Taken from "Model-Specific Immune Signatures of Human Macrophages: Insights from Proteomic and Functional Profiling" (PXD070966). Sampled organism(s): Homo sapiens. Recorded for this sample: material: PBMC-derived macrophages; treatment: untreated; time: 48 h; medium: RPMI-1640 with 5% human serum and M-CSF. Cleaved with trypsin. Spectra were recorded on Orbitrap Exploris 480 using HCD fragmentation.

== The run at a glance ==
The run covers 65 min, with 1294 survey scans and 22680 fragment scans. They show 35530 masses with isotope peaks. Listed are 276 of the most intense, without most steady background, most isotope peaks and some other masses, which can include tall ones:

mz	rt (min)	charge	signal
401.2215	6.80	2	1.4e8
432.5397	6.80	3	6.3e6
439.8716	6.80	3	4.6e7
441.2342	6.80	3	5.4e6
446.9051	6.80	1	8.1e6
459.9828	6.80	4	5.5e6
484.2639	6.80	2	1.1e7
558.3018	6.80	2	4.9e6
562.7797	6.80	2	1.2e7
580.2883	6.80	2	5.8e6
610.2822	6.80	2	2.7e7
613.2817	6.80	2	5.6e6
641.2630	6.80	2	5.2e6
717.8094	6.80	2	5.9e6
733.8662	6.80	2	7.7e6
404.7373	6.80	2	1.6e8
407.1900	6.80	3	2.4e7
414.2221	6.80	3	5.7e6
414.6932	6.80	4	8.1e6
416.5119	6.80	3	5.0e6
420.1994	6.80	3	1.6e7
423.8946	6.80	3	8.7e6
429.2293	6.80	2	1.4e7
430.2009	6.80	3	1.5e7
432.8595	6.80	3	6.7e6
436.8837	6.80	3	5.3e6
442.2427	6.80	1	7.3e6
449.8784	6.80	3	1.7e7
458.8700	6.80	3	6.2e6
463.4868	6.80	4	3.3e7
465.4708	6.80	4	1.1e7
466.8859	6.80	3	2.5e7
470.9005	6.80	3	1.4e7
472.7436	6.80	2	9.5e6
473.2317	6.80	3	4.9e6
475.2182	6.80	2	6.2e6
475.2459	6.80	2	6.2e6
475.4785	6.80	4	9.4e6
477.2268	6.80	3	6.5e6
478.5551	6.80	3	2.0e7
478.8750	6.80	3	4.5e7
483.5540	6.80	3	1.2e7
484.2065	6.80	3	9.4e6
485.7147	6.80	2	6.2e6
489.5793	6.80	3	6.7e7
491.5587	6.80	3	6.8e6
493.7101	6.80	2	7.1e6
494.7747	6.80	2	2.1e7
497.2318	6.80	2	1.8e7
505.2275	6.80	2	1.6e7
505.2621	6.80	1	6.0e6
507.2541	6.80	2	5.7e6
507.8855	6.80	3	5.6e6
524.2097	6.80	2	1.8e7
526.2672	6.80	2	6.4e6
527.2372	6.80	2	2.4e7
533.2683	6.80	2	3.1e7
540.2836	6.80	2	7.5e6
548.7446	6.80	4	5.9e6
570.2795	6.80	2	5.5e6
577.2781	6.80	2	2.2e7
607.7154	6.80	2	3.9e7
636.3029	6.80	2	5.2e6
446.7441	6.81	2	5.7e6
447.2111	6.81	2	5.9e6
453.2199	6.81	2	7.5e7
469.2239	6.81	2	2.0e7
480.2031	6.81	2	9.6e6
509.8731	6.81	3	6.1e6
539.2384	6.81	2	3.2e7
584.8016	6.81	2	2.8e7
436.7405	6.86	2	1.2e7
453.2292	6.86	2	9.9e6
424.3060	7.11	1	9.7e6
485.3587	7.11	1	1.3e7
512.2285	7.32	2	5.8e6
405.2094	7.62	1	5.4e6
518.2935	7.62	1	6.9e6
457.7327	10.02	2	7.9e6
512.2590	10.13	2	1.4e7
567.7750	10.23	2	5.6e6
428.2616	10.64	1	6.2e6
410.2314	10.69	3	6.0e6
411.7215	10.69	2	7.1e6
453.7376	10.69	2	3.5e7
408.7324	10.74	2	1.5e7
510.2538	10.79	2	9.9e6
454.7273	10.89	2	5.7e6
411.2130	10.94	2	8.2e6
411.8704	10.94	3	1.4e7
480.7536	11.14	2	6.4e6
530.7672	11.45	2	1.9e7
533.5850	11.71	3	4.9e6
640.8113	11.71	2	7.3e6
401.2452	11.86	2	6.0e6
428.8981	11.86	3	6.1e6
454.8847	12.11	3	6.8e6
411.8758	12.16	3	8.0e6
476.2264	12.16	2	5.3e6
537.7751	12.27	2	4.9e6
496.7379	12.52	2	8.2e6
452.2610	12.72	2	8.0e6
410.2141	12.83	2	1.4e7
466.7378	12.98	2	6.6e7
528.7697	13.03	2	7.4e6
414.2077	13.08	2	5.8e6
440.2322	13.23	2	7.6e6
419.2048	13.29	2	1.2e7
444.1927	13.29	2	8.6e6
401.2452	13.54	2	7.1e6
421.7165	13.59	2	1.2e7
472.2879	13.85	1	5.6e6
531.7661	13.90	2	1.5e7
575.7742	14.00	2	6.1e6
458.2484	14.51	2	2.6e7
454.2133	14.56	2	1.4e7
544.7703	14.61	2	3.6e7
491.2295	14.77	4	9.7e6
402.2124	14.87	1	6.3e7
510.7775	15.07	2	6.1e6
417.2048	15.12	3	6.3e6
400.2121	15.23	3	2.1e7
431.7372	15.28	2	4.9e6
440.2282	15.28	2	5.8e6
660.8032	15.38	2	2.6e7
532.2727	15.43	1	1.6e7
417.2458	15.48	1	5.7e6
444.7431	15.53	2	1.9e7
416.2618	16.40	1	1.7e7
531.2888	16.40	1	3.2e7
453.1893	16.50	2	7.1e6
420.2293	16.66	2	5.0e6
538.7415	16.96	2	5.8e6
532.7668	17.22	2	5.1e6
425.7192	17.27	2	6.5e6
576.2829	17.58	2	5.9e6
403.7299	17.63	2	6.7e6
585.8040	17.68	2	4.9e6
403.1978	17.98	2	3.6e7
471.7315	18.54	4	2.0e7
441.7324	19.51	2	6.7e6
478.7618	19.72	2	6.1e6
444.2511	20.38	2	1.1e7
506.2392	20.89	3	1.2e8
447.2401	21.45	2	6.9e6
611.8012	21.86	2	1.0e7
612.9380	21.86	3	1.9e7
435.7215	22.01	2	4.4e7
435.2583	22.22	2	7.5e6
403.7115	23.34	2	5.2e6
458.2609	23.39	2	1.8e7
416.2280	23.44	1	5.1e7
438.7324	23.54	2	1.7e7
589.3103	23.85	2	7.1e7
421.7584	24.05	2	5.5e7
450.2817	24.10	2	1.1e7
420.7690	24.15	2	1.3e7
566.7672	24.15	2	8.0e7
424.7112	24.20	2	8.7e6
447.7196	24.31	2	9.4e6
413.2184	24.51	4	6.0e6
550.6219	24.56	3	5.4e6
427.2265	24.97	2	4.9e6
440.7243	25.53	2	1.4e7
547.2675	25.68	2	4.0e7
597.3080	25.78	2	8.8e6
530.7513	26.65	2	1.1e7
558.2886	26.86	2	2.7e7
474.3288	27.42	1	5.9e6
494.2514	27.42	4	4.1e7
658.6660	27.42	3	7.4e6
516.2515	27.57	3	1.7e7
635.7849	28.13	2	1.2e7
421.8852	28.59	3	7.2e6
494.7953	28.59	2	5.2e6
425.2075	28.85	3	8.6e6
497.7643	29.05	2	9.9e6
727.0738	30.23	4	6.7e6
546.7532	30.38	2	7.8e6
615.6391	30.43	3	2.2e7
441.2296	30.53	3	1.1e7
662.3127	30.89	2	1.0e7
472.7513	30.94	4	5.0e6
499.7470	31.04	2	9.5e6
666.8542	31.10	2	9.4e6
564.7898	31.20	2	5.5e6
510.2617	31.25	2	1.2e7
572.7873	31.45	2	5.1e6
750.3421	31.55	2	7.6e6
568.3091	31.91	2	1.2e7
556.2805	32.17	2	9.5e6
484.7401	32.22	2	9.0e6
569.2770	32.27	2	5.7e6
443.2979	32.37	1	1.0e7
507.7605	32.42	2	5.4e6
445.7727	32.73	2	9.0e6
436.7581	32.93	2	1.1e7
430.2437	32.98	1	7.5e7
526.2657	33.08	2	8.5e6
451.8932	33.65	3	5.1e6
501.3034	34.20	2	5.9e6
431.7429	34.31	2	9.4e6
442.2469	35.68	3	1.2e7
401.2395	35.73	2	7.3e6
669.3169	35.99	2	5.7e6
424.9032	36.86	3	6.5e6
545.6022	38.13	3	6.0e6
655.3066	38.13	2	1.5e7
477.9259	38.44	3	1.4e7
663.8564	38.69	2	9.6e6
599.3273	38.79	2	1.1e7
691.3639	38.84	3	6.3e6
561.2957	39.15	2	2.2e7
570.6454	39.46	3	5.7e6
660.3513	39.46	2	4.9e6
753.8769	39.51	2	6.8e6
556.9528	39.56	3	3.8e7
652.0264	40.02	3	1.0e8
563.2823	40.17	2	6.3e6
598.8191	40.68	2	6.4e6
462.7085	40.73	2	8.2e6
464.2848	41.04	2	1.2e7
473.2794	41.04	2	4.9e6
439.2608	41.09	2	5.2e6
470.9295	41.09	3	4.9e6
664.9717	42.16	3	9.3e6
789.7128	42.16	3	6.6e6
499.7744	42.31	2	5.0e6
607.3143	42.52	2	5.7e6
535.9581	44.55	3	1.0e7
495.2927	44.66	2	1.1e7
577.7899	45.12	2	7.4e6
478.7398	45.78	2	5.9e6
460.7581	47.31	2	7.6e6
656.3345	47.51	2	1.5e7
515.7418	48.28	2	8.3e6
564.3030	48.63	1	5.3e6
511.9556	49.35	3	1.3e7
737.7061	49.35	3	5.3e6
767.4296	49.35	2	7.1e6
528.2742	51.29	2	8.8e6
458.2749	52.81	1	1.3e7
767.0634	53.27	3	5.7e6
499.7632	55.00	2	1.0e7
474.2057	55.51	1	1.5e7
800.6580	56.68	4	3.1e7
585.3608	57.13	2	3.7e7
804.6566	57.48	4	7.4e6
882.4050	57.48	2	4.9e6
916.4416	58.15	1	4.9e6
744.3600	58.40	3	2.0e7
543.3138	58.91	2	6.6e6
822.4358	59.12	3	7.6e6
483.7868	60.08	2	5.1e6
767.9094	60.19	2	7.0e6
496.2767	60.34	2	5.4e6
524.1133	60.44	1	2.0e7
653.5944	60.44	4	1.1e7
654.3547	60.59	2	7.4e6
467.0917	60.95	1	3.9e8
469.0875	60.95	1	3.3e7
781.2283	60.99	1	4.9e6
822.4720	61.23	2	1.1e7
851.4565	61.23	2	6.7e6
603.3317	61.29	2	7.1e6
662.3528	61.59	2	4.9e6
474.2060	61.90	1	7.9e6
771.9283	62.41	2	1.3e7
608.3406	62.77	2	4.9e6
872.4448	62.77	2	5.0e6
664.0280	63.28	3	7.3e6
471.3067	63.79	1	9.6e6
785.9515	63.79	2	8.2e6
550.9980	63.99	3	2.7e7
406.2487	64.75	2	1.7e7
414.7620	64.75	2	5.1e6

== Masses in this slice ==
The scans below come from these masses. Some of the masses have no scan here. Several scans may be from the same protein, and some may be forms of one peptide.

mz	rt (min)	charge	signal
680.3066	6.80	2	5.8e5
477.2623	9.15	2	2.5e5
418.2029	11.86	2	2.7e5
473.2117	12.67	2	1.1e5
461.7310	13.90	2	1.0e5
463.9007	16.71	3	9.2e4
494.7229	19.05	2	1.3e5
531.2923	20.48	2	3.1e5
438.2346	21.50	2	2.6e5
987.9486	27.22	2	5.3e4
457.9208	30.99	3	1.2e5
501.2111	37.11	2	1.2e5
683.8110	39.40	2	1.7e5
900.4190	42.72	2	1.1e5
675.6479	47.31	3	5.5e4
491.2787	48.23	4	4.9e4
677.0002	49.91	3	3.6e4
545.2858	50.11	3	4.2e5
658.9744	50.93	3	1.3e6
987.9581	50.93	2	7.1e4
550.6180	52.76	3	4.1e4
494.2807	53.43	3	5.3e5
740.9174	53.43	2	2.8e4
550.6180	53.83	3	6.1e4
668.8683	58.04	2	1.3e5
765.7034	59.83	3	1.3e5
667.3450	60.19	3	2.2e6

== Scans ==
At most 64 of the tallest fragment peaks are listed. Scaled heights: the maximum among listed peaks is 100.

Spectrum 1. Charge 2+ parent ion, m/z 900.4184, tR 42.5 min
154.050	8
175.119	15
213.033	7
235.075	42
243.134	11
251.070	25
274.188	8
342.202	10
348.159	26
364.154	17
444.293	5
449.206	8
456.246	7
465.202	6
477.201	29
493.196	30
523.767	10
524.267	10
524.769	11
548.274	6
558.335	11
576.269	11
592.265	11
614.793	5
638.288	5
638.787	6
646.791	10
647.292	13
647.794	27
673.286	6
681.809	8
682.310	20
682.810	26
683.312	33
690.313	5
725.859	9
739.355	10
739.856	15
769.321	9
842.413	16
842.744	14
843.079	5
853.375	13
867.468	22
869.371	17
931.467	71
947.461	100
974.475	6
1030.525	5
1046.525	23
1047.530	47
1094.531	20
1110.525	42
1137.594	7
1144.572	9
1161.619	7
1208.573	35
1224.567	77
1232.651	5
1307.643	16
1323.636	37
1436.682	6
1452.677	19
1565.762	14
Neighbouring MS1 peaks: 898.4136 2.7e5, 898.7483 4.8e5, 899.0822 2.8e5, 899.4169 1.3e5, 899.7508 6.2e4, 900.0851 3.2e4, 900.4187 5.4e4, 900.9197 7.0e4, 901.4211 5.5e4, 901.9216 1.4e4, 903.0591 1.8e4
Peptide candidates: {"SM[Oxidation]LEVNYPM[Dioxidation]ENGIVR": "85%", "something unlisted": "15%"}
Peak assignments:
mz,ion
175.12,y1
235.08,b2
274.19,y2
342.20,int(LEV)
348.16,b3
444.29,y4
449.21,a4
456.25,int(LEVN)
477.20,b4
548.27,a5
558.34,y5
576.27,b5
673.29,b6-17
690.31,b6
853.38,b7
947.46,y8
1110.53,y9
1224.57,y10
1323.64,y11
1452.68,y12
1565.76,y13

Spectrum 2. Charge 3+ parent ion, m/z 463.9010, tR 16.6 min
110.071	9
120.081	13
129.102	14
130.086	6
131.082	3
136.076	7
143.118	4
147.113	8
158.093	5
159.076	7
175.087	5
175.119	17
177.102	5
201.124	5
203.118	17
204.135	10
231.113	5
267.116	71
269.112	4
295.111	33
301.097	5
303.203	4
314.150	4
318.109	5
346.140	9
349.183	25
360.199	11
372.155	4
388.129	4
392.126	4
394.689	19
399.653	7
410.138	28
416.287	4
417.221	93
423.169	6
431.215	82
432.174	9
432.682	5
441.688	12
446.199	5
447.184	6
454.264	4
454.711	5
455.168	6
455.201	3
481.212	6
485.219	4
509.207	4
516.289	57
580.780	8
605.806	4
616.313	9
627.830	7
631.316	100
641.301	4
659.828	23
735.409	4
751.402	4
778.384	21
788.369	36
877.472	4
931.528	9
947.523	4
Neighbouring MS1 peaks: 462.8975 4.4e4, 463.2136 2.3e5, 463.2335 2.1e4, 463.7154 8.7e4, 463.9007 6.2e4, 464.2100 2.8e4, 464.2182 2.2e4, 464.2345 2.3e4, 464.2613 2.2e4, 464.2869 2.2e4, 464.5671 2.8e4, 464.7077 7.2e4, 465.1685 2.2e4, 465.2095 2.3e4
Peptide candidates: {"ASM[Dioxidation]HPVTAM[Oxidation]LVGK": "40%", "something unlisted": "60%"}
Peak assignments:
mz,ion
110.07,immonium H
129.10,y1-18
130.09,y1-17
131.08,a2
147.11,y1
159.08,b2
204.14,y2
303.20,y3
416.29,y4
616.31,y11(2+)
627.83,y12-64(2+)
659.83,y12(2+)
735.41,y7
931.53,y9

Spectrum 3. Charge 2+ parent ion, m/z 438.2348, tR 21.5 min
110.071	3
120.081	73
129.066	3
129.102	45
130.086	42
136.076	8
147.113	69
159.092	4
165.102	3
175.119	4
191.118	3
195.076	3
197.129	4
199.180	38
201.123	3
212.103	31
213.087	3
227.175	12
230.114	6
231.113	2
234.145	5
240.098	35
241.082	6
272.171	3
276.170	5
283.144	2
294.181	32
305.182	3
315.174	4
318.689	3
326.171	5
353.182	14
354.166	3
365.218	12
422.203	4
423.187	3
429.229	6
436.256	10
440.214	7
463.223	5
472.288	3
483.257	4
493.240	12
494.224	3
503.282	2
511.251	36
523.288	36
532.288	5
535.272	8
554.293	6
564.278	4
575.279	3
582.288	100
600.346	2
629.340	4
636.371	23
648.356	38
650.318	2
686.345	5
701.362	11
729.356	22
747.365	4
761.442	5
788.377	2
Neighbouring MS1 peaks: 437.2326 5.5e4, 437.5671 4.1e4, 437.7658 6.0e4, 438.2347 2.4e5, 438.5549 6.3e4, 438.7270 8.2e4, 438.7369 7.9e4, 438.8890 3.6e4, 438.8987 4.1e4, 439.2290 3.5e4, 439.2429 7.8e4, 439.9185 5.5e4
Peptide candidates: {"[Gln->pyro-Glu]-QQLAAFSK": "80%", "something unlisted": "20%"}
Peak assignments:
mz,ion
120.08,immonium F
129.10,y1-18
130.09,y1-17
147.11,y1
212.10,a2
234.15,y2
240.10,b2
318.69,y6(2+)
353.18,b3
429.23,precursor-18(2+)
523.29,y5
636.37,y6
701.36,a7
729.36,b7

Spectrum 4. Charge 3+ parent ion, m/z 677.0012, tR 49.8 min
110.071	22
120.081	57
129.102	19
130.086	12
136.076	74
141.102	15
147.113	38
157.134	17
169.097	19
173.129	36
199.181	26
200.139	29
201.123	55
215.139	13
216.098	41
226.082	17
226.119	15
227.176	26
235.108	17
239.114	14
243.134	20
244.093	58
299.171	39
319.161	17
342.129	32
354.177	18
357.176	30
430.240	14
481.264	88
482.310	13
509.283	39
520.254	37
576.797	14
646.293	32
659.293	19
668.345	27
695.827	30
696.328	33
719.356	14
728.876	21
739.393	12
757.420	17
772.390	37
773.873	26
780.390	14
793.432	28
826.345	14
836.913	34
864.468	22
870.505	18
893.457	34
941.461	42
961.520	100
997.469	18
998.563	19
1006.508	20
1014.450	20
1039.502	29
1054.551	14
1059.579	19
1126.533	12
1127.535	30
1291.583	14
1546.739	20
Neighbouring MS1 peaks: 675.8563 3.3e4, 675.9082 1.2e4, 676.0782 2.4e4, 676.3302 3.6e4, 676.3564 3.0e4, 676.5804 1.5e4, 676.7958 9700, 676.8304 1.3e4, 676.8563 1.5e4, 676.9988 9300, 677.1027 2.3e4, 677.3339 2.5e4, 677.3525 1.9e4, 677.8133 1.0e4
Peptide candidates: {"NELESYAYSLK[Carbamidomethyl]NQIGDK": "70%", "something unlisted": "30%"}
Peak assignments:
mz,ion
129.10,y1-18
130.09,y1-17
136.08,immonium Y
147.11,y1
216.10,a2
226.08,b2-18
244.09,b2
299.17,int(QIG)
319.16,y3
357.18,b3
430.24,y7(2+)
728.88,y12(2+)
772.39,y13(2+)
836.91,y14(2+)
893.46,y15(2+)
1059.58,y9

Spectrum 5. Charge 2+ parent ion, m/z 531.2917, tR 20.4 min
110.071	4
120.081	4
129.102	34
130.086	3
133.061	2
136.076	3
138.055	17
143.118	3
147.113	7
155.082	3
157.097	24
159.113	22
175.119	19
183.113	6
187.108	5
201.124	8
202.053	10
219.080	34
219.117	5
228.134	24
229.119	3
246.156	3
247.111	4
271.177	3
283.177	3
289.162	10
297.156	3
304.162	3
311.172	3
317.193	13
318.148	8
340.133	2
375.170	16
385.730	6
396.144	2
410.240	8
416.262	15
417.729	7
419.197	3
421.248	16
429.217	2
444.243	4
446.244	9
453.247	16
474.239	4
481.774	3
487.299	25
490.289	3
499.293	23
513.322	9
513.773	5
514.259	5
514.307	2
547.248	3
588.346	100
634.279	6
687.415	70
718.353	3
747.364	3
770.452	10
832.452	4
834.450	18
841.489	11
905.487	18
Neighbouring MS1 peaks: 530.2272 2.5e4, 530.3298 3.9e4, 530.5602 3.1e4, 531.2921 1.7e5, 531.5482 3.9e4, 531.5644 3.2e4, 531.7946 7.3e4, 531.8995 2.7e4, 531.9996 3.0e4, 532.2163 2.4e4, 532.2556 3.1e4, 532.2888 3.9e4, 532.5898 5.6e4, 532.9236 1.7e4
Peptide candidates: {"GVAM[Oxidation]VTAVAAR": "99%"}
Peak assignments:
mz,ion
129.10,a2
157.10,b2
175.12,y1
183.11,int(VT-18)
201.12,int(VT)
219.08,int(AM[Oxidation])
219.12,int(M[Oxidation]V-28)
228.13,b3
246.16,y2
247.11,int(M[Oxidation]V)
311.17,b4-64
317.19,y3
318.15,int(VAM[Oxidation])
375.17,b4
385.73,y8-64(2+)
410.24,b5-64
416.26,y4
417.73,y8(2+)
419.20,int(AM[Oxidation]VT)
421.25,y9-64(2+)
444.24,y9-18(2+)
446.24,a5
453.25,y9(2+)
474.24,b5
487.30,y5
499.29,precursor-64(2+)
588.35,y6
687.42,y7
770.45,y8-64
834.45,y8
841.49,y9-64
905.49,y9

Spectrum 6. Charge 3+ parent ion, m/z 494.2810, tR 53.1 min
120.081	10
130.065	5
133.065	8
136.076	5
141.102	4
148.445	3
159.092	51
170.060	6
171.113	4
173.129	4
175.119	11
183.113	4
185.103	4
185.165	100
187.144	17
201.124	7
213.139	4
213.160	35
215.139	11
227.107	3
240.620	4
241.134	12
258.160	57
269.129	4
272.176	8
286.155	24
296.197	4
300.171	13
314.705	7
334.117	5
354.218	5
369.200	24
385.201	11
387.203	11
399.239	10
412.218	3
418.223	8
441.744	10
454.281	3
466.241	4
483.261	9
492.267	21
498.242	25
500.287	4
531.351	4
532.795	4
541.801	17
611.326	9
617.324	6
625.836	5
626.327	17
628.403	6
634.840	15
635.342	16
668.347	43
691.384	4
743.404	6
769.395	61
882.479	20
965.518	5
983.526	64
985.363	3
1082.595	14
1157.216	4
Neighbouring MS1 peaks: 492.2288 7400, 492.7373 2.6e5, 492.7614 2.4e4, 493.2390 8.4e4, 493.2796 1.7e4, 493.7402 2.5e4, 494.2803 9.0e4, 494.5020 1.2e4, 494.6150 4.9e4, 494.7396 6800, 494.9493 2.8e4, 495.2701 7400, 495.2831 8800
Peptide candidates: {"VLWVTLTGIEGHR": "99%"}
Peak assignments:
mz,ion
159.09,immonium W
171.11,int(GI)
173.13,int(VT-28)
175.12,y1
183.11,int(VT-18)
185.10,y3(2+)
185.17,a2
187.14,int(TL-28)
201.12,int(VT)
213.16,b2
215.14,int(TL)
240.62,y4-18(2+)
258.16,int(WV-28)
272.18,int(LW-28)
286.16,int(WV)
300.17,int(LW)
369.20,y3
385.20,y7(2+)
387.20,int(WVT)
399.24,b3
441.74,y8(2+)
483.26,y9-18(2+)
492.27,y9(2+)
498.24,y4
500.29,int(LWVT)
532.80,y10-18(2+)
541.80,y10(2+)
611.33,y5
625.84,y11-18(2+)
626.33,y11-17(2+)
634.84,y11(2+)
635.34,y11(2+) M+1
668.35,y6
691.38,y12(2+)
769.40,y7
882.48,y8
965.52,y9-18
983.53,y9
1082.60,y10

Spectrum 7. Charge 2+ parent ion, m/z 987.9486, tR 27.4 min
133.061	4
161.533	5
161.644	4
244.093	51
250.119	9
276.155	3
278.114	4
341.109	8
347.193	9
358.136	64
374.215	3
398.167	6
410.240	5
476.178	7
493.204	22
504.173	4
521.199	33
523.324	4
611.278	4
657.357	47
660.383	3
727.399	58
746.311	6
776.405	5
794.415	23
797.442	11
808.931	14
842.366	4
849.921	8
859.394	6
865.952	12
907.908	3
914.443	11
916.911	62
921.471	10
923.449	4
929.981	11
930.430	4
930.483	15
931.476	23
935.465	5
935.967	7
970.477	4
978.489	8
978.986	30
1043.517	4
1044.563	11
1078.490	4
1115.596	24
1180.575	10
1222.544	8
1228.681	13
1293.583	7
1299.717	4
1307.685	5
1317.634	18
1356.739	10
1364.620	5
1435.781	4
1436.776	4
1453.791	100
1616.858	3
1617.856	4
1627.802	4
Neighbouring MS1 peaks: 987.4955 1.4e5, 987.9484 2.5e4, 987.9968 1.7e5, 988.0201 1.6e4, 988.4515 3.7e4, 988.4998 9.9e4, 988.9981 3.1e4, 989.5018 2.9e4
Peptide candidates: {"AAPGAGDAAAGSGAEFAGGDGAAR": "90%"}
Peak assignments:
mz,ion
374.22,y4
611.28,b8
907.91,y22-18(2+)
916.91,y22(2+)
1078.49,y12
1222.54,y14
1293.58,y15
1364.62,y16
Apparently also in the isolation window: DQNYPGAIAIHHPNVAEK [z=2] - b2 244.09, y2 276.16, y3 347.19, b3 358.14, b4 521.20, y6 657.36, b7 746.31, y7 794.42, b8 859.39, b9 930.43, y8 931.48, b10 1043.52, y9 1044.56, y10 1115.60, b11 1180.58, y11 1228.68, y12 1299.72, b12 1317.63, y13 1356.74, y14 1453.79, y15 1616.86, b15 1627.80

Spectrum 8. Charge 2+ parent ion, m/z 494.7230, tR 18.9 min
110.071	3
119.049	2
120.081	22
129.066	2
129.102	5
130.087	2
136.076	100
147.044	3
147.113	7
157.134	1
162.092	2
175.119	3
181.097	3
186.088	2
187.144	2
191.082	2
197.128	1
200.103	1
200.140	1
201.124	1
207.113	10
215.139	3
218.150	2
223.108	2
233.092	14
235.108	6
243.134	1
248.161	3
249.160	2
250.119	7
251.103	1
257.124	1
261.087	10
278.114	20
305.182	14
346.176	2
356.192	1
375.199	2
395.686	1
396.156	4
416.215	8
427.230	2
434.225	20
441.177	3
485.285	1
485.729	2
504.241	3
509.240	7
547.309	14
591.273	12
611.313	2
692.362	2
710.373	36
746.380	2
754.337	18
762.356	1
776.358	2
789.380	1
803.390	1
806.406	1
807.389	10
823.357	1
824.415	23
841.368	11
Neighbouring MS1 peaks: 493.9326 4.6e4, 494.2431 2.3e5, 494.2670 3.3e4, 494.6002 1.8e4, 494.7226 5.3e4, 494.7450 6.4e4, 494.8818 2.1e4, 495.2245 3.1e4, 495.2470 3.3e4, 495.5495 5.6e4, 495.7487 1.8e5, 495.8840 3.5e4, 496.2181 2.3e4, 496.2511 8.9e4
Peptide candidates: {"FSYSEAER": "99%"}
Peak assignments:
mz,ion
120.08,immonium F
136.08,immonium Y
175.12,y1
207.11,a2
223.11,int(SY-28)
233.09,int(SY-18)
235.11,b2
251.10,int(SY)
375.20,y3
504.24,y4
591.27,y5
754.34,y6
823.36,y7-18
841.37,y7
Apparently also in the isolation window: YNYIEGTK [z=2] - y1 147.11, y2 248.16, b2 278.11, y3 305.18, y4 434.23, b3 441.18, y5 547.31, y6 710.37, y7 824.42

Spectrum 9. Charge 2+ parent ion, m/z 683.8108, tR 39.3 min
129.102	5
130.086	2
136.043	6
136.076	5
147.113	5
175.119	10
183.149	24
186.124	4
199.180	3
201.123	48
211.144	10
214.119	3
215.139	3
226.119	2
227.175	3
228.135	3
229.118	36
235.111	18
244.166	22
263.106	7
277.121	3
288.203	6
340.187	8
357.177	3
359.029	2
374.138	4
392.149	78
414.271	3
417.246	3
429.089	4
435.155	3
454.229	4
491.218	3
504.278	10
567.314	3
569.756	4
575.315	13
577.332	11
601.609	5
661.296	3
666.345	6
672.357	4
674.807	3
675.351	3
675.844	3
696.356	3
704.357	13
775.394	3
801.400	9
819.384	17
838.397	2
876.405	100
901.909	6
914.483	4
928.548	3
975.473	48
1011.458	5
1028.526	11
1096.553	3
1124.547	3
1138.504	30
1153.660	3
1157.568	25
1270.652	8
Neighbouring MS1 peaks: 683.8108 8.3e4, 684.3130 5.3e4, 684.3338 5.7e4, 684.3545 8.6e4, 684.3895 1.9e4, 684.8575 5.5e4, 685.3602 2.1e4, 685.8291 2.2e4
Peptide candidates: {"DLM[Dioxidation]VGDEASELR": "90%"}
Peak assignments:
mz,ion
175.12,y1
201.12,a2
229.12,b2
235.11,int(M[Dioxidation]V-28)
263.11,int(M[Dioxidation]V)
277.12,int(LM[Dioxidation])
288.20,y2
374.14,b3-18
392.15,b3
417.25,y3
435.16,int(M[Dioxidation]VGD)
491.22,b4
504.28,y4
569.76,y10(2+)
575.32,y5
674.81,precursor-18(2+)
704.36,y6
819.38,y7
876.41,y8
975.47,y9
1138.50,y10

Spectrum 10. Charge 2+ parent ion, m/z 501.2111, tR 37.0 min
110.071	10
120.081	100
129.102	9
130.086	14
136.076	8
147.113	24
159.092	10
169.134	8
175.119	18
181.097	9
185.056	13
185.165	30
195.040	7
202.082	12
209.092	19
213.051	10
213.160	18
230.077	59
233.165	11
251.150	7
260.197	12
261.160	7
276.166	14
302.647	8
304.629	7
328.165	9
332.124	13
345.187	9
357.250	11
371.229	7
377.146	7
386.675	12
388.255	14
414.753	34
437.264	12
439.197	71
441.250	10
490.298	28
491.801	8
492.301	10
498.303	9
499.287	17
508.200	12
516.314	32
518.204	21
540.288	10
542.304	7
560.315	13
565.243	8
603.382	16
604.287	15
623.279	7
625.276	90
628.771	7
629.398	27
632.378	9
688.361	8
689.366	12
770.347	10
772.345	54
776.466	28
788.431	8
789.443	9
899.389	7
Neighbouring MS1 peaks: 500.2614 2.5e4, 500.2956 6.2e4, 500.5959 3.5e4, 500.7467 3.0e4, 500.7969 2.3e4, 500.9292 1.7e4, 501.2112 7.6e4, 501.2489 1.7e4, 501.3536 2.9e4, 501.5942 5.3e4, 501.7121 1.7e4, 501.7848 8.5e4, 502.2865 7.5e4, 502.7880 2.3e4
Peptide candidates: {"DNFWM[Dioxidation]TR": "90%"}
Peak assignments:
mz,ion
120.08,immonium F
159.09,immonium W
175.12,y1
202.08,a2
213.05,b2-17
230.08,b2
276.17,y2
304.63,y4-17(2+)
377.15,b3
386.68,y5(2+)
439.20,y3
625.28,y4
772.35,y5

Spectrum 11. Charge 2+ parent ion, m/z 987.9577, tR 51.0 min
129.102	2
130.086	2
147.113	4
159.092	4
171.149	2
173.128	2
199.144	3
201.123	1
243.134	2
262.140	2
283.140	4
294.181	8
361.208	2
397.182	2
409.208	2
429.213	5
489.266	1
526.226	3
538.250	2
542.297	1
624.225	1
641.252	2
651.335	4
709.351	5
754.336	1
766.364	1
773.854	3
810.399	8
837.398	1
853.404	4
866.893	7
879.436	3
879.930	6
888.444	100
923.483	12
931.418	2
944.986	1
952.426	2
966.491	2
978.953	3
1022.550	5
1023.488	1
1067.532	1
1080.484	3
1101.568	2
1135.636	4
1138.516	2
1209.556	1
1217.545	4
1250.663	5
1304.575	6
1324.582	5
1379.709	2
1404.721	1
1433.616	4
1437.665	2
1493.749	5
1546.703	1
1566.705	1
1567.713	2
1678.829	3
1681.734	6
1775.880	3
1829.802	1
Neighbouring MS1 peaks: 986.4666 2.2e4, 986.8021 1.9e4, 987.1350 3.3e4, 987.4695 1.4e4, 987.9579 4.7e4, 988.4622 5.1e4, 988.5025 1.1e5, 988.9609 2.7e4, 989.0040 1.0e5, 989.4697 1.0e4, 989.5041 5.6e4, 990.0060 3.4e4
Peptide candidates: {"IEWLESHQDADIEDFK": "99%"}
Peak assignments:
mz,ion
129.10,y1-18
130.09,y1-17
147.11,y1
159.09,immonium W
243.13,b2
294.18,y2
409.21,y3
429.21,b3
538.25,y4
542.30,b4
651.34,y5
766.36,y6
773.85,y13(2+)
837.40,y7
866.89,y14(2+)
931.42,y15(2+)
952.43,y8
978.95,precursor-18(2+)
1023.49,b8
1080.48,y9
1138.52,b9
1209.56,b10
1217.55,y10
1304.58,y11
1324.58,b11
1433.62,y12
1437.67,b12
1546.70,y13
1566.71,b13
1567.71,b13 M+1
1681.73,b14
Apparently also in the isolation window: SLPGQNEDLVLTGYQVDK [z=2] - b2 201.12, y2 262.14, y3 361.21, y4 489.27, y6 709.35, y7 810.40, y8 923.48, y9 1022.55, y10 1135.64, y11 1250.66, y12 1379.71, y13 1493.75, y15 1678.83, y16 1775.88

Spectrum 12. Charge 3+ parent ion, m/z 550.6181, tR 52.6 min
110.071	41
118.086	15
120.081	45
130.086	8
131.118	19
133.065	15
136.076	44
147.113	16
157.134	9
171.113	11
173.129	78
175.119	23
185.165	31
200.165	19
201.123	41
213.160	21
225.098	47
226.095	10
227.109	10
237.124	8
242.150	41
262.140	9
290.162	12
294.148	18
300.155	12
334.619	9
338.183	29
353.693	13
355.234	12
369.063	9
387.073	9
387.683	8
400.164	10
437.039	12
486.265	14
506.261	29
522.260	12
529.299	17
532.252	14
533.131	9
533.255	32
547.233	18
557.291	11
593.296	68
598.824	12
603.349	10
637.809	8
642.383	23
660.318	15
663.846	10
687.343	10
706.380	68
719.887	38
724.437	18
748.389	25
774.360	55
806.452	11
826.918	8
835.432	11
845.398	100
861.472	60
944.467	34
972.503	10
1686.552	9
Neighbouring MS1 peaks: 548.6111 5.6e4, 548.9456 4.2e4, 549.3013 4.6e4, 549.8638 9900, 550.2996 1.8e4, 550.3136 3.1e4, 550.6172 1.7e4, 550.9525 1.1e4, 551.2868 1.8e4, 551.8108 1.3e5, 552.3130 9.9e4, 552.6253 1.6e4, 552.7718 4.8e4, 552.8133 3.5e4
Peptide candidates: {"HM[Dioxidation]VFLGGAVLADIM[Oxidation]K": "85%", "something unlisted": "15%"}
Peak assignments:
mz,ion
110.07,immonium H
120.08,immonium F
130.09,y1-17
147.11,y1
294.15,y2
300.16,int(LAD)
353.69,y6(2+)
355.23,int(AVLA)
387.68,b7(2+)
400.16,b3
522.26,y4
529.30,y5-64
547.23,b4
593.30,y5
642.38,y6-64
660.32,b5
706.38,y6
774.36,b7
845.40,b8
944.47,b9

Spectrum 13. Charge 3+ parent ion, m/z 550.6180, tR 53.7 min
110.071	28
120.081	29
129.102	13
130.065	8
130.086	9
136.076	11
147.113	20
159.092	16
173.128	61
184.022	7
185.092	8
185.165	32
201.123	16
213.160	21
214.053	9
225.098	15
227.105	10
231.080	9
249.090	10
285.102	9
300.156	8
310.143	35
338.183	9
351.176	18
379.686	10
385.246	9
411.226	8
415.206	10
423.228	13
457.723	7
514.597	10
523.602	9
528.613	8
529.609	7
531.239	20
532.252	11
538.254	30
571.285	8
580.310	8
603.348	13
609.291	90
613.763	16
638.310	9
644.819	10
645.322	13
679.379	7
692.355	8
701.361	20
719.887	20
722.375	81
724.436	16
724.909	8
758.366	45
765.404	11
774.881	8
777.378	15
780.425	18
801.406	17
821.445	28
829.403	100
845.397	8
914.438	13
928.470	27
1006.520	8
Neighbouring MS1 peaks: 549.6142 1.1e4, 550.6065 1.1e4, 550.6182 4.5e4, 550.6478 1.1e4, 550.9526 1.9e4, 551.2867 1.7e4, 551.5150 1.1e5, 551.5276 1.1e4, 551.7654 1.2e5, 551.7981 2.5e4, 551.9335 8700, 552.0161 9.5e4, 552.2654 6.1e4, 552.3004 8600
Peptide candidates: {"HM[Oxidation]VFLGGAVLADIM[Dioxidation]K": "80%", "H[Oxidation]MVFLGGAVLADIM[Dioxidation]K": "5%"}
Peak assignments (top candidate):
mz,ion
110.07,immonium H
120.08,immonium F
129.10,y1-18
130.09,y1-17
147.11,y1
185.17,int(VL-28)
213.16,int(VL)
285.10,b2
300.16,int(LAD)
310.14,y2
351.18,b6(2+)
379.69,b7(2+)
411.23,y7(2+)
415.21,b8(2+)
423.23,y3
531.24,b4
538.25,y4
609.29,y5
722.38,y6
758.37,b7
765.40,b8-64
801.41,a8
821.45,y7
829.40,b8
928.47,b9
1006.52,y10

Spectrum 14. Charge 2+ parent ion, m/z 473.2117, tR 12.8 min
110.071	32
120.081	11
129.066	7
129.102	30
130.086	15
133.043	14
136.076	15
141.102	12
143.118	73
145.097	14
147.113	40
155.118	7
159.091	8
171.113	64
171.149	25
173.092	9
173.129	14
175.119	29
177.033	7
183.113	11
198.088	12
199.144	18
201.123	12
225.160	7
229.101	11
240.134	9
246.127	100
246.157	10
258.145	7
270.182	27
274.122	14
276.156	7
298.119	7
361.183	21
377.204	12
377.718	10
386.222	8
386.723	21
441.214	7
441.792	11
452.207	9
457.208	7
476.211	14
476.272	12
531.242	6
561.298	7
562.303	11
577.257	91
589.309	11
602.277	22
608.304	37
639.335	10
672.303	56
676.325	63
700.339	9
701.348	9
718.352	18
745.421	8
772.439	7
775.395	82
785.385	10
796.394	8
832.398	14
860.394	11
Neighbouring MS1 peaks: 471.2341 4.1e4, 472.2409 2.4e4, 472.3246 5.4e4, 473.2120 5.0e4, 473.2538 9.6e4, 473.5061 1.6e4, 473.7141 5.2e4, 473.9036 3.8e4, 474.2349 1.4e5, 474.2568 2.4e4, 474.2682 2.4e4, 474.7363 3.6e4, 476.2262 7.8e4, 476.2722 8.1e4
Peptide candidates: {"C[Carbamidomethyl]ISAM[Oxidation]GYK": "90%"}
Peak assignments:
mz,ion
129.10,y1-18
130.09,y1-17
133.04,a1
136.08,immonium Y
147.11,y1
246.13,a2
274.12,b2
441.21,precursor-64(2+)
608.30,y6-64
672.30,y6
785.39,y7
Apparently also in the isolation window: AVVVTDGER [z=2] - b2 171.11, y1 175.12, b3 270.18, y3 361.18, y4 476.21, y5 577.26, y6 676.33, y7 775.40

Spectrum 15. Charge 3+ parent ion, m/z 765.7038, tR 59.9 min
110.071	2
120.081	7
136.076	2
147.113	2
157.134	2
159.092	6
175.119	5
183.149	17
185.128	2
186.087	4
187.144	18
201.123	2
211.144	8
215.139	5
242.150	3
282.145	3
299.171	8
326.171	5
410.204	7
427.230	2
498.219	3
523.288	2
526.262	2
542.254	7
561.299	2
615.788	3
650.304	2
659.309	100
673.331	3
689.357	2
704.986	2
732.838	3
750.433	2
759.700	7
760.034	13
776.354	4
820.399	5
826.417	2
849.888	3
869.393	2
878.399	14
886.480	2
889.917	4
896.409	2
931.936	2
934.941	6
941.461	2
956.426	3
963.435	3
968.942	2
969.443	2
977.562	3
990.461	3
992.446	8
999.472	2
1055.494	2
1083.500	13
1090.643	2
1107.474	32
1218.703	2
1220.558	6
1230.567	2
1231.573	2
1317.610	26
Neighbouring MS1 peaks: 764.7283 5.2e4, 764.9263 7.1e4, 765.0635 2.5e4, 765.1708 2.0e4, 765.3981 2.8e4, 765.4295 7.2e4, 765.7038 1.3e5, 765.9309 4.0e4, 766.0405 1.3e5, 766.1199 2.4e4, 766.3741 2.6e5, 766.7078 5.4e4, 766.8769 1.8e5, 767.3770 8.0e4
Peptide candidates: {"QGLQLGFSFSFPC[Carbamidomethyl]HQTGLDR": "99%"}
Peak assignments:
mz,ion
110.07,immonium H
120.08,immonium F
175.12,y1
186.09,b2
242.15,int(LQ)
282.15,b3-17
299.17,b3
410.20,b4-17
427.23,b4
523.29,b5-17
542.25,y9(2+)
561.30,y5
615.79,y10(2+)
650.30,y11-18(2+)
659.31,y11(2+)
689.36,y6
732.84,y12(2+)
759.70,precursor-18(3+)
760.03,precursor-17(3+)
776.35,y13(2+)
826.42,y7
849.89,y14(2+)
869.39,y15-18(2+)
878.40,y15(2+)
934.94,y16(2+)
990.46,y17-17(2+)
1083.50,y9
1230.57,y10
1231.57,y10 M+1
1317.61,y11

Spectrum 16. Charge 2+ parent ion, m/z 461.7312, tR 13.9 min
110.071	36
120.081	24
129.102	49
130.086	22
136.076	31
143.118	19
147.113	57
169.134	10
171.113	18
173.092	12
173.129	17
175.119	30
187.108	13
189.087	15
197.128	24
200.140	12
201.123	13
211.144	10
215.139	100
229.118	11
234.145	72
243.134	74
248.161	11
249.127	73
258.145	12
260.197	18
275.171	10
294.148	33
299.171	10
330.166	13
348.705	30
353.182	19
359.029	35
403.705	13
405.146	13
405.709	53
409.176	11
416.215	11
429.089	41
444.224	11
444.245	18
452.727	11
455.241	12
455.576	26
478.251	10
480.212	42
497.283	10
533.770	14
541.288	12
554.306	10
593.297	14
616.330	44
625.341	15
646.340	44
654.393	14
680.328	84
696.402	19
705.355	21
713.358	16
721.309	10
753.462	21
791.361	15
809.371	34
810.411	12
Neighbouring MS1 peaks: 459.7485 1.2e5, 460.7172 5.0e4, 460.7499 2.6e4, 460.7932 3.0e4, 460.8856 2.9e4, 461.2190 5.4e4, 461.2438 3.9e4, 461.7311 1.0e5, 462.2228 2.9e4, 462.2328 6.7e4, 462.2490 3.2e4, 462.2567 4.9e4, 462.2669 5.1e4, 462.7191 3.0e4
Peptide candidates: {"LESIADM[Oxidation]K": "99%"}
Peak assignments:
mz,ion
129.10,y1-18
130.09,y1-17
147.11,y1
215.14,a2
243.13,b2
294.15,y2
330.17,b3
409.18,y3
416.22,y4-64
452.73,precursor-18(2+)
480.21,y4
593.30,y5
616.33,y6-64
680.33,y6
791.36,y7-18
809.37,y7

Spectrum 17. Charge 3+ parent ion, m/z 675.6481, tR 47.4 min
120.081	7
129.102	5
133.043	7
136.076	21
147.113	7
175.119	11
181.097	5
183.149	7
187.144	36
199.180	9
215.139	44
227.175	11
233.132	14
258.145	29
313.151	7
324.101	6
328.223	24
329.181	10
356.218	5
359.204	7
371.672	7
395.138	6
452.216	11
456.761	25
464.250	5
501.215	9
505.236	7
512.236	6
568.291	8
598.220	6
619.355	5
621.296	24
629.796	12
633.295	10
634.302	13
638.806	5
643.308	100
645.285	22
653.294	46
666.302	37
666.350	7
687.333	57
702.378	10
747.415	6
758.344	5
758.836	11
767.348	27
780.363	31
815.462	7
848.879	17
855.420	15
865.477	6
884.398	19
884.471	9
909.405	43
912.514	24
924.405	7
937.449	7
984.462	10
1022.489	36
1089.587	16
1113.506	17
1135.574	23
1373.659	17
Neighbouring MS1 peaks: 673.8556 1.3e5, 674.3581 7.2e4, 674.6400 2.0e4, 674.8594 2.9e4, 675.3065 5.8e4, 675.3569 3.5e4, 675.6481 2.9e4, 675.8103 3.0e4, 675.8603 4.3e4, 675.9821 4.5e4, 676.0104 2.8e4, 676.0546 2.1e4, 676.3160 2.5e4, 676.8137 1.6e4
Peptide candidates: {"SGLAYC[Carbamidomethyl]PNDYHQLFSPR": "99%"}
Peak assignments:
mz,ion
120.08,immonium F
133.04,immonium C(cam)
136.08,immonium Y
175.12,y1
258.15,b3
329.18,b4
359.20,y3
395.14,int(AYC[Carbamidomethyl])
619.36,y5
629.80,y10-18(2+)
638.81,y10(2+)
687.33,y11(2+)
747.42,y6
758.34,y12-18(2+)
758.84,y12-17(2+)
767.35,y12(2+)
848.88,y13(2+)
884.40,y14(2+)
884.47,y7
1373.66,y11

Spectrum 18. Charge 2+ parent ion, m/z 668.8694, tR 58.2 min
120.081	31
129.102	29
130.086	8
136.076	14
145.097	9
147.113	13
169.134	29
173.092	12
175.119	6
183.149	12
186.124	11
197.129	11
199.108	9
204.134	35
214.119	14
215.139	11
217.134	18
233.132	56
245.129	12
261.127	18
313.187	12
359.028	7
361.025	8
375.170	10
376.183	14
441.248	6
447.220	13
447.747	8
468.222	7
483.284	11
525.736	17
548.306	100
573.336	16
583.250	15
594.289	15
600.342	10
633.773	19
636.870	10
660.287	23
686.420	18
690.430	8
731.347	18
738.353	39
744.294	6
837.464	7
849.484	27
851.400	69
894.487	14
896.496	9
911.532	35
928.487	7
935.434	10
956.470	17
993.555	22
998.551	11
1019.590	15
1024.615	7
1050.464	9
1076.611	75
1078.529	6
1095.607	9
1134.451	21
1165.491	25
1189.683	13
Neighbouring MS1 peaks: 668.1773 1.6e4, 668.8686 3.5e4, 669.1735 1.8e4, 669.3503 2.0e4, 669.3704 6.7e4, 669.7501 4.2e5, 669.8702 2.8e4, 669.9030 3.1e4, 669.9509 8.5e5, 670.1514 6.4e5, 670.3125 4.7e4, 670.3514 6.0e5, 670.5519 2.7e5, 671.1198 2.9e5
Peptide candidates: {"M[Oxidation]IGGLYLGELVR": "99%"}
Peak assignments:
mz,ion
136.08,immonium Y
175.12,y1
197.13,b2-64
233.13,a2
261.13,b2
375.17,b4
573.34,y5
636.87,precursor-64(2+)
686.42,y6
849.48,y7
1019.59,y9
1076.61,y10

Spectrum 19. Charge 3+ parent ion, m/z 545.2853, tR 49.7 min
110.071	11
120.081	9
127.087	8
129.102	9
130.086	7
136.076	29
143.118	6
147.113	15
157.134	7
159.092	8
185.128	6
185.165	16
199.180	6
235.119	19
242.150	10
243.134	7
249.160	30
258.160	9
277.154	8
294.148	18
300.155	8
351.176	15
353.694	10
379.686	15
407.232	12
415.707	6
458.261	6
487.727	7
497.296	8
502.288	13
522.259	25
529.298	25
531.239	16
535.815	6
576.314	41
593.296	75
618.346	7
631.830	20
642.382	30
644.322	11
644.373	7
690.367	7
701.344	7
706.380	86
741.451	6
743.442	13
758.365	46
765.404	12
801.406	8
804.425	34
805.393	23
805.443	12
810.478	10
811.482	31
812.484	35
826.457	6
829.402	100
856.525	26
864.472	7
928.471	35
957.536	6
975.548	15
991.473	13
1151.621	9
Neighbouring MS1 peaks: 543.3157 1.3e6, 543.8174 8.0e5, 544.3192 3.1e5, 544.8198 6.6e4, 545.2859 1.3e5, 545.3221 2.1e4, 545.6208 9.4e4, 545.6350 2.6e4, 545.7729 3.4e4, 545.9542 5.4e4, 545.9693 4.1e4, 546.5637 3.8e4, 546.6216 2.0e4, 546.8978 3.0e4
Against scan 12, the neutral mass is about 16.00 Da lighter. Shared peaks include scan 12's y1, y2, y4, y5, y6 and y6(2+). Moved by the same mass, divided by the ion's charge: that scan's b4 to 531.24, b5 to 644.32, b7 to 758.37, b7(2+) to 379.69, b8 to 829.40.
Peptide candidates: {"HM[Oxidation]VFLGGAVLADIM[Oxidation]K": "99%"}
Peak assignments:
mz,ion
110.07,immonium H
120.08,immonium F
129.10,y1-18
130.09,y1-17
147.11,y1
157.13,int(LA-28)
185.13,int(LA)
294.15,y2
300.16,int(LAD)
351.18,b6(2+)
353.69,y6(2+)
379.69,b7(2+)
407.23,y3
458.26,y4-64
522.26,y4
529.30,y5-64
531.24,b4
593.30,y5
642.38,y6-64
644.32,b5
701.34,b6
706.38,y6
741.45,y7-64
758.37,b7
765.40,b8-64
801.41,a8
805.44,y7
812.48,y8-64
829.40,b8
864.47,b9-64
928.47,b9

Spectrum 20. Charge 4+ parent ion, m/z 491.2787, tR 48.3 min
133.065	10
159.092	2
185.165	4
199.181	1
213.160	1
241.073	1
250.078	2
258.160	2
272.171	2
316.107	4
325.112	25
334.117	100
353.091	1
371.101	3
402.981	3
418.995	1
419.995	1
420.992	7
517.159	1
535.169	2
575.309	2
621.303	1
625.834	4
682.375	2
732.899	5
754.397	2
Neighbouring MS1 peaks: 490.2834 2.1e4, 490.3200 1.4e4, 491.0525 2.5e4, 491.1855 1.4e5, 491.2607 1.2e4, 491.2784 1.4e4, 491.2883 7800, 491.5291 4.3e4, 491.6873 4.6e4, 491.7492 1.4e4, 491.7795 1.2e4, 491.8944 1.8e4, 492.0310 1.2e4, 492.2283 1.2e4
Compared with scan 6, this peptide measures about 481.26 Da heavier. Shared peaks include scan 6's b2. Moved by the same mass, divided by the ion's charge: scan 6's y7(2+) to 625.83 (y11(2+) here), y8(2+) to 682.38 (y12(2+) here), y9(2+) to 732.90 (y13(2+) here).
Peptide candidates: {"VLWVTLTGIEGHRVEPR": "90%"}
Peak assignments:
mz,ion
159.09,immonium W
185.17,a2
213.16,b2
272.17,y2
575.31,y10(2+)
625.83,y11(2+)
682.38,y12(2+)
732.90,y13(2+)

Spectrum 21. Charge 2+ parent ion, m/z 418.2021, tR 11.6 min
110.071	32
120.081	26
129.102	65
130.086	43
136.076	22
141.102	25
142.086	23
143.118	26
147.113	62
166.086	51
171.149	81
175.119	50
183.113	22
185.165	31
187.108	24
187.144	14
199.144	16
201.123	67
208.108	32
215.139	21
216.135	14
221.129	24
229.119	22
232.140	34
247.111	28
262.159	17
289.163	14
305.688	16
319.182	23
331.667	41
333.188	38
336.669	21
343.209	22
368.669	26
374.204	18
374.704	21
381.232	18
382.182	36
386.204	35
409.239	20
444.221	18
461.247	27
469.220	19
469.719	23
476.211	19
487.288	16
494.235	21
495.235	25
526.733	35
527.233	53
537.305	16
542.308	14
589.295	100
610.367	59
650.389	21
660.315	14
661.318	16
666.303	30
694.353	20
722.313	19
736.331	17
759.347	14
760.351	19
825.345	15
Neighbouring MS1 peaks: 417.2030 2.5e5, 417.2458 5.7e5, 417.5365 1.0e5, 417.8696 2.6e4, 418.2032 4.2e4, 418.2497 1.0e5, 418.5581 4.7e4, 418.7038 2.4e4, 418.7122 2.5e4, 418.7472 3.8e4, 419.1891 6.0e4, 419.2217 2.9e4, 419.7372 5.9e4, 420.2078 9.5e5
Peptide candidates: {"VM[Oxidation]LEDGR": "90%"}
Peak assignments:
mz,ion
175.12,y1
183.11,b2-64
232.14,y2
247.11,b2
336.67,y6-64(2+)
368.67,y6(2+)
386.20,precursor-64(2+)
476.21,y4
589.30,y5
736.33,y6

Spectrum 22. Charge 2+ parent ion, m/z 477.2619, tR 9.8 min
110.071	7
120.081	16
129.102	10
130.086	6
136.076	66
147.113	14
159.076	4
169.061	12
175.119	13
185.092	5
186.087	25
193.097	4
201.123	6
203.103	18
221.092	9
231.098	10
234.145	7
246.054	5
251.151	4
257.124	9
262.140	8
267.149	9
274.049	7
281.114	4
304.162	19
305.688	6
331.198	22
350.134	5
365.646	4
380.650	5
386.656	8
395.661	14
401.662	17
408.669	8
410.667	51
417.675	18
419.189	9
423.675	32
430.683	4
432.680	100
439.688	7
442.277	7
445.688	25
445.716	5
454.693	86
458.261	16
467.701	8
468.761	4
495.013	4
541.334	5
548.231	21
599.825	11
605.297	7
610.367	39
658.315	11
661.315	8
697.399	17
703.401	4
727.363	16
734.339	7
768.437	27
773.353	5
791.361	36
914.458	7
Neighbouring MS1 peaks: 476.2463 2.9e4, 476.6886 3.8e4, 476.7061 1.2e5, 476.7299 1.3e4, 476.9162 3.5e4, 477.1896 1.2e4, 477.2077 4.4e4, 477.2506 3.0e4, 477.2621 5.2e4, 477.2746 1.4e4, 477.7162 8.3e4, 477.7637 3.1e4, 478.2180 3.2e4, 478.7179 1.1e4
Peptide candidates: {"GQASPAPAVR": "99%"}
Peak assignments:
mz,ion
169.06,b2-17
175.12,y1
186.09,b2
257.12,b3
305.69,y6(2+)
442.28,y4
610.37,y6
697.40,y7
768.44,y8
Apparently also in the isolation window: YGEM[Oxidation]PVDK [z=2] - y1 147.11, b2 221.09, y2 262.14, b3 350.13, y4 458.26, y5 605.30, y6 734.34, y7 791.36

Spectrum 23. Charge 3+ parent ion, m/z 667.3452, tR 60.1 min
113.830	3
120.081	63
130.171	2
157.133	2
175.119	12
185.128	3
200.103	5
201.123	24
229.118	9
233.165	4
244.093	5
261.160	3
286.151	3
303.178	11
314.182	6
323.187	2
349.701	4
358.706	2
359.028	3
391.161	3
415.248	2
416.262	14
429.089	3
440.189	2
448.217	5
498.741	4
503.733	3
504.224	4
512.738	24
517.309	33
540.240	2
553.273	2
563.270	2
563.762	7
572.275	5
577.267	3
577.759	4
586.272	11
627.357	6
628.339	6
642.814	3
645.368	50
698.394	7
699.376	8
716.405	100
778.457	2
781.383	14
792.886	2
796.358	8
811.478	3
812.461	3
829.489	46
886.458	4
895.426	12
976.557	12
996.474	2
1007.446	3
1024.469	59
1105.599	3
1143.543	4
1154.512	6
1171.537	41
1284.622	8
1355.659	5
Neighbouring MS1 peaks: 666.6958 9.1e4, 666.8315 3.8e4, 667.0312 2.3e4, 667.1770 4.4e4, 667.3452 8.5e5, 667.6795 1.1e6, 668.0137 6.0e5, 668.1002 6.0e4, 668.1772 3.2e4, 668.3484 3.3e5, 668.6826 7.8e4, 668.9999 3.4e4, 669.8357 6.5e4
Peptide candidates: {"DLSSHQLNEFLAQTLQR": "99%"}
Peak assignments:
mz,ion
120.08,immonium F
157.13,int(LA-28)
175.12,y1
185.13,int(LA)
200.10,int(AQ)
201.12,a2
229.12,b2
233.17,int(FL-28)
244.09,int(NE)
261.16,int(FL)
286.15,y2-17
303.18,y2
314.18,y5-18(2+)
323.19,y5(2+)
349.70,y6-18(2+)
358.71,y6(2+)
391.16,int(NEF)
415.25,y7(2+)
416.26,y3
440.19,int(SSHQ)
448.22,b8(2+)
503.73,b9-18(2+)
504.22,b9-17(2+)
512.74,b9(2+)
517.31,y4
540.24,b5
577.27,b10-18(2+)
577.76,b10-17(2+)
586.27,b10(2+)
627.36,y5-18
628.34,y5-17
642.81,b11(2+)
645.37,y5
698.39,y6-18
699.38,y6-17
716.41,y6
781.38,b7
792.89,b14(2+)
811.48,y7-18
812.46,y7-17
829.49,y7
886.46,y15(2+)
895.43,b8
976.56,y8
996.47,a9
1007.45,b9-17
1024.47,b9
1105.60,y9
1143.54,a10
1154.51,b10-17
1171.54,b10
1284.62,b11
1355.66,b12

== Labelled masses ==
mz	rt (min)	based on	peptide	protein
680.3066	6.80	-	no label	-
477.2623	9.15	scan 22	GQASPAPAVR	HK3
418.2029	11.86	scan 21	VM[Oxidation]LEDGR	PABPC4
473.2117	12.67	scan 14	C[Carbamidomethyl]ISAM[Oxidation]GYK	LPXN
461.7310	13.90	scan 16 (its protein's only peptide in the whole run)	LESIADM[Oxidation]K	VPS45 (rests on one peptide)
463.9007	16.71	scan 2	ASM[Dioxidation]HPVTAM[Oxidation]LVGK (only a guess)	LTA4H, if the peptide is right
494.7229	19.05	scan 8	FSYSEAER	SLC27A3
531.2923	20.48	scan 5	GVAM[Oxidation]VTAVAAR	HK3
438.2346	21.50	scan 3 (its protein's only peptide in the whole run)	[Gln->pyro-Glu]-QQLAAFSK (uncertain)	TLN2, if the peptide is right (rests on one peptide)
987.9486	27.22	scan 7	AAPGAGDAAAGSGAEFAGGDGAAR	SLC27A3
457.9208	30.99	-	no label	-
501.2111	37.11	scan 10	DNFWM[Dioxidation]TR	ACTR2
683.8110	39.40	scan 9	DLM[Dioxidation]VGDEASELR	ACTR2
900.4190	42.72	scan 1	SM[Oxidation]LEVNYPM[Dioxidation]ENGIVR	ACTR2
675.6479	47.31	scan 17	SGLAYC[Carbamidomethyl]PNDYHQLFSPR	LPXN
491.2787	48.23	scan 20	VLWVTLTGIEGHRVEPR	HK3
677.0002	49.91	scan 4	NELESYAYSLK[Carbamidomethyl]NQIGDK (uncertain)	HSPA5, if the peptide is right
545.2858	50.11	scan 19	HM[Oxidation]VFLGGAVLADIM[Oxidation]K	ACTR2
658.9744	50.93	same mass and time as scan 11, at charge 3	IEWLESHQDADIEDFK	HSPA5
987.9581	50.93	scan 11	IEWLESHQDADIEDFK	HSPA5
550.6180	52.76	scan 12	HM[Dioxidation]VFLGGAVLADIM[Oxidation]K	ACTR2
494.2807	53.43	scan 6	VLWVTLTGIEGHR	HK3
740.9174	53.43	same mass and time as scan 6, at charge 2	VLWVTLTGIEGHR	HK3
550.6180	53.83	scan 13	HM[Oxidation]VFLGGAVLADIM[Dioxidation]K (site uncertain)	ACTR2
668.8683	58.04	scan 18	M[Oxidation]IGGLYLGELVR	HK3
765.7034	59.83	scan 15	QGLQLGFSFSFPC[Carbamidomethyl]HQTGLDR	HK3
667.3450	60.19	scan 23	DLSSHQLNEFLAQTLQR	LTA4H

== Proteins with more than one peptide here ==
- Scans 1, 9, 10, 12, 13 and 19: 4 peptides of Actin-related protein 2 (ACTR2, P61160). These scans cover residues 54-80, 352-366 and 369-375 of its 394 residues.
- Scans 5, 6, 15, 18, 20 and 22: 6 peptides of Hexokinase-3 (HK3, P52790). These scans cover residues 64-73, 105-121, 159-178, 309-320 and 465-475 of its 923 residues.
- Scans 7 and 8: 2 peptides of Long-chain fatty acid transport protein 3 (SLC27A3, Q5K4L6). These scans cover residues 91-98 and 133-156 of its 683 residues.
- Scans 14 and 17: 2 peptides of Leupaxin (LPXN, O60711). These scans cover residues 194-210 and 340-347 of its 386 residues.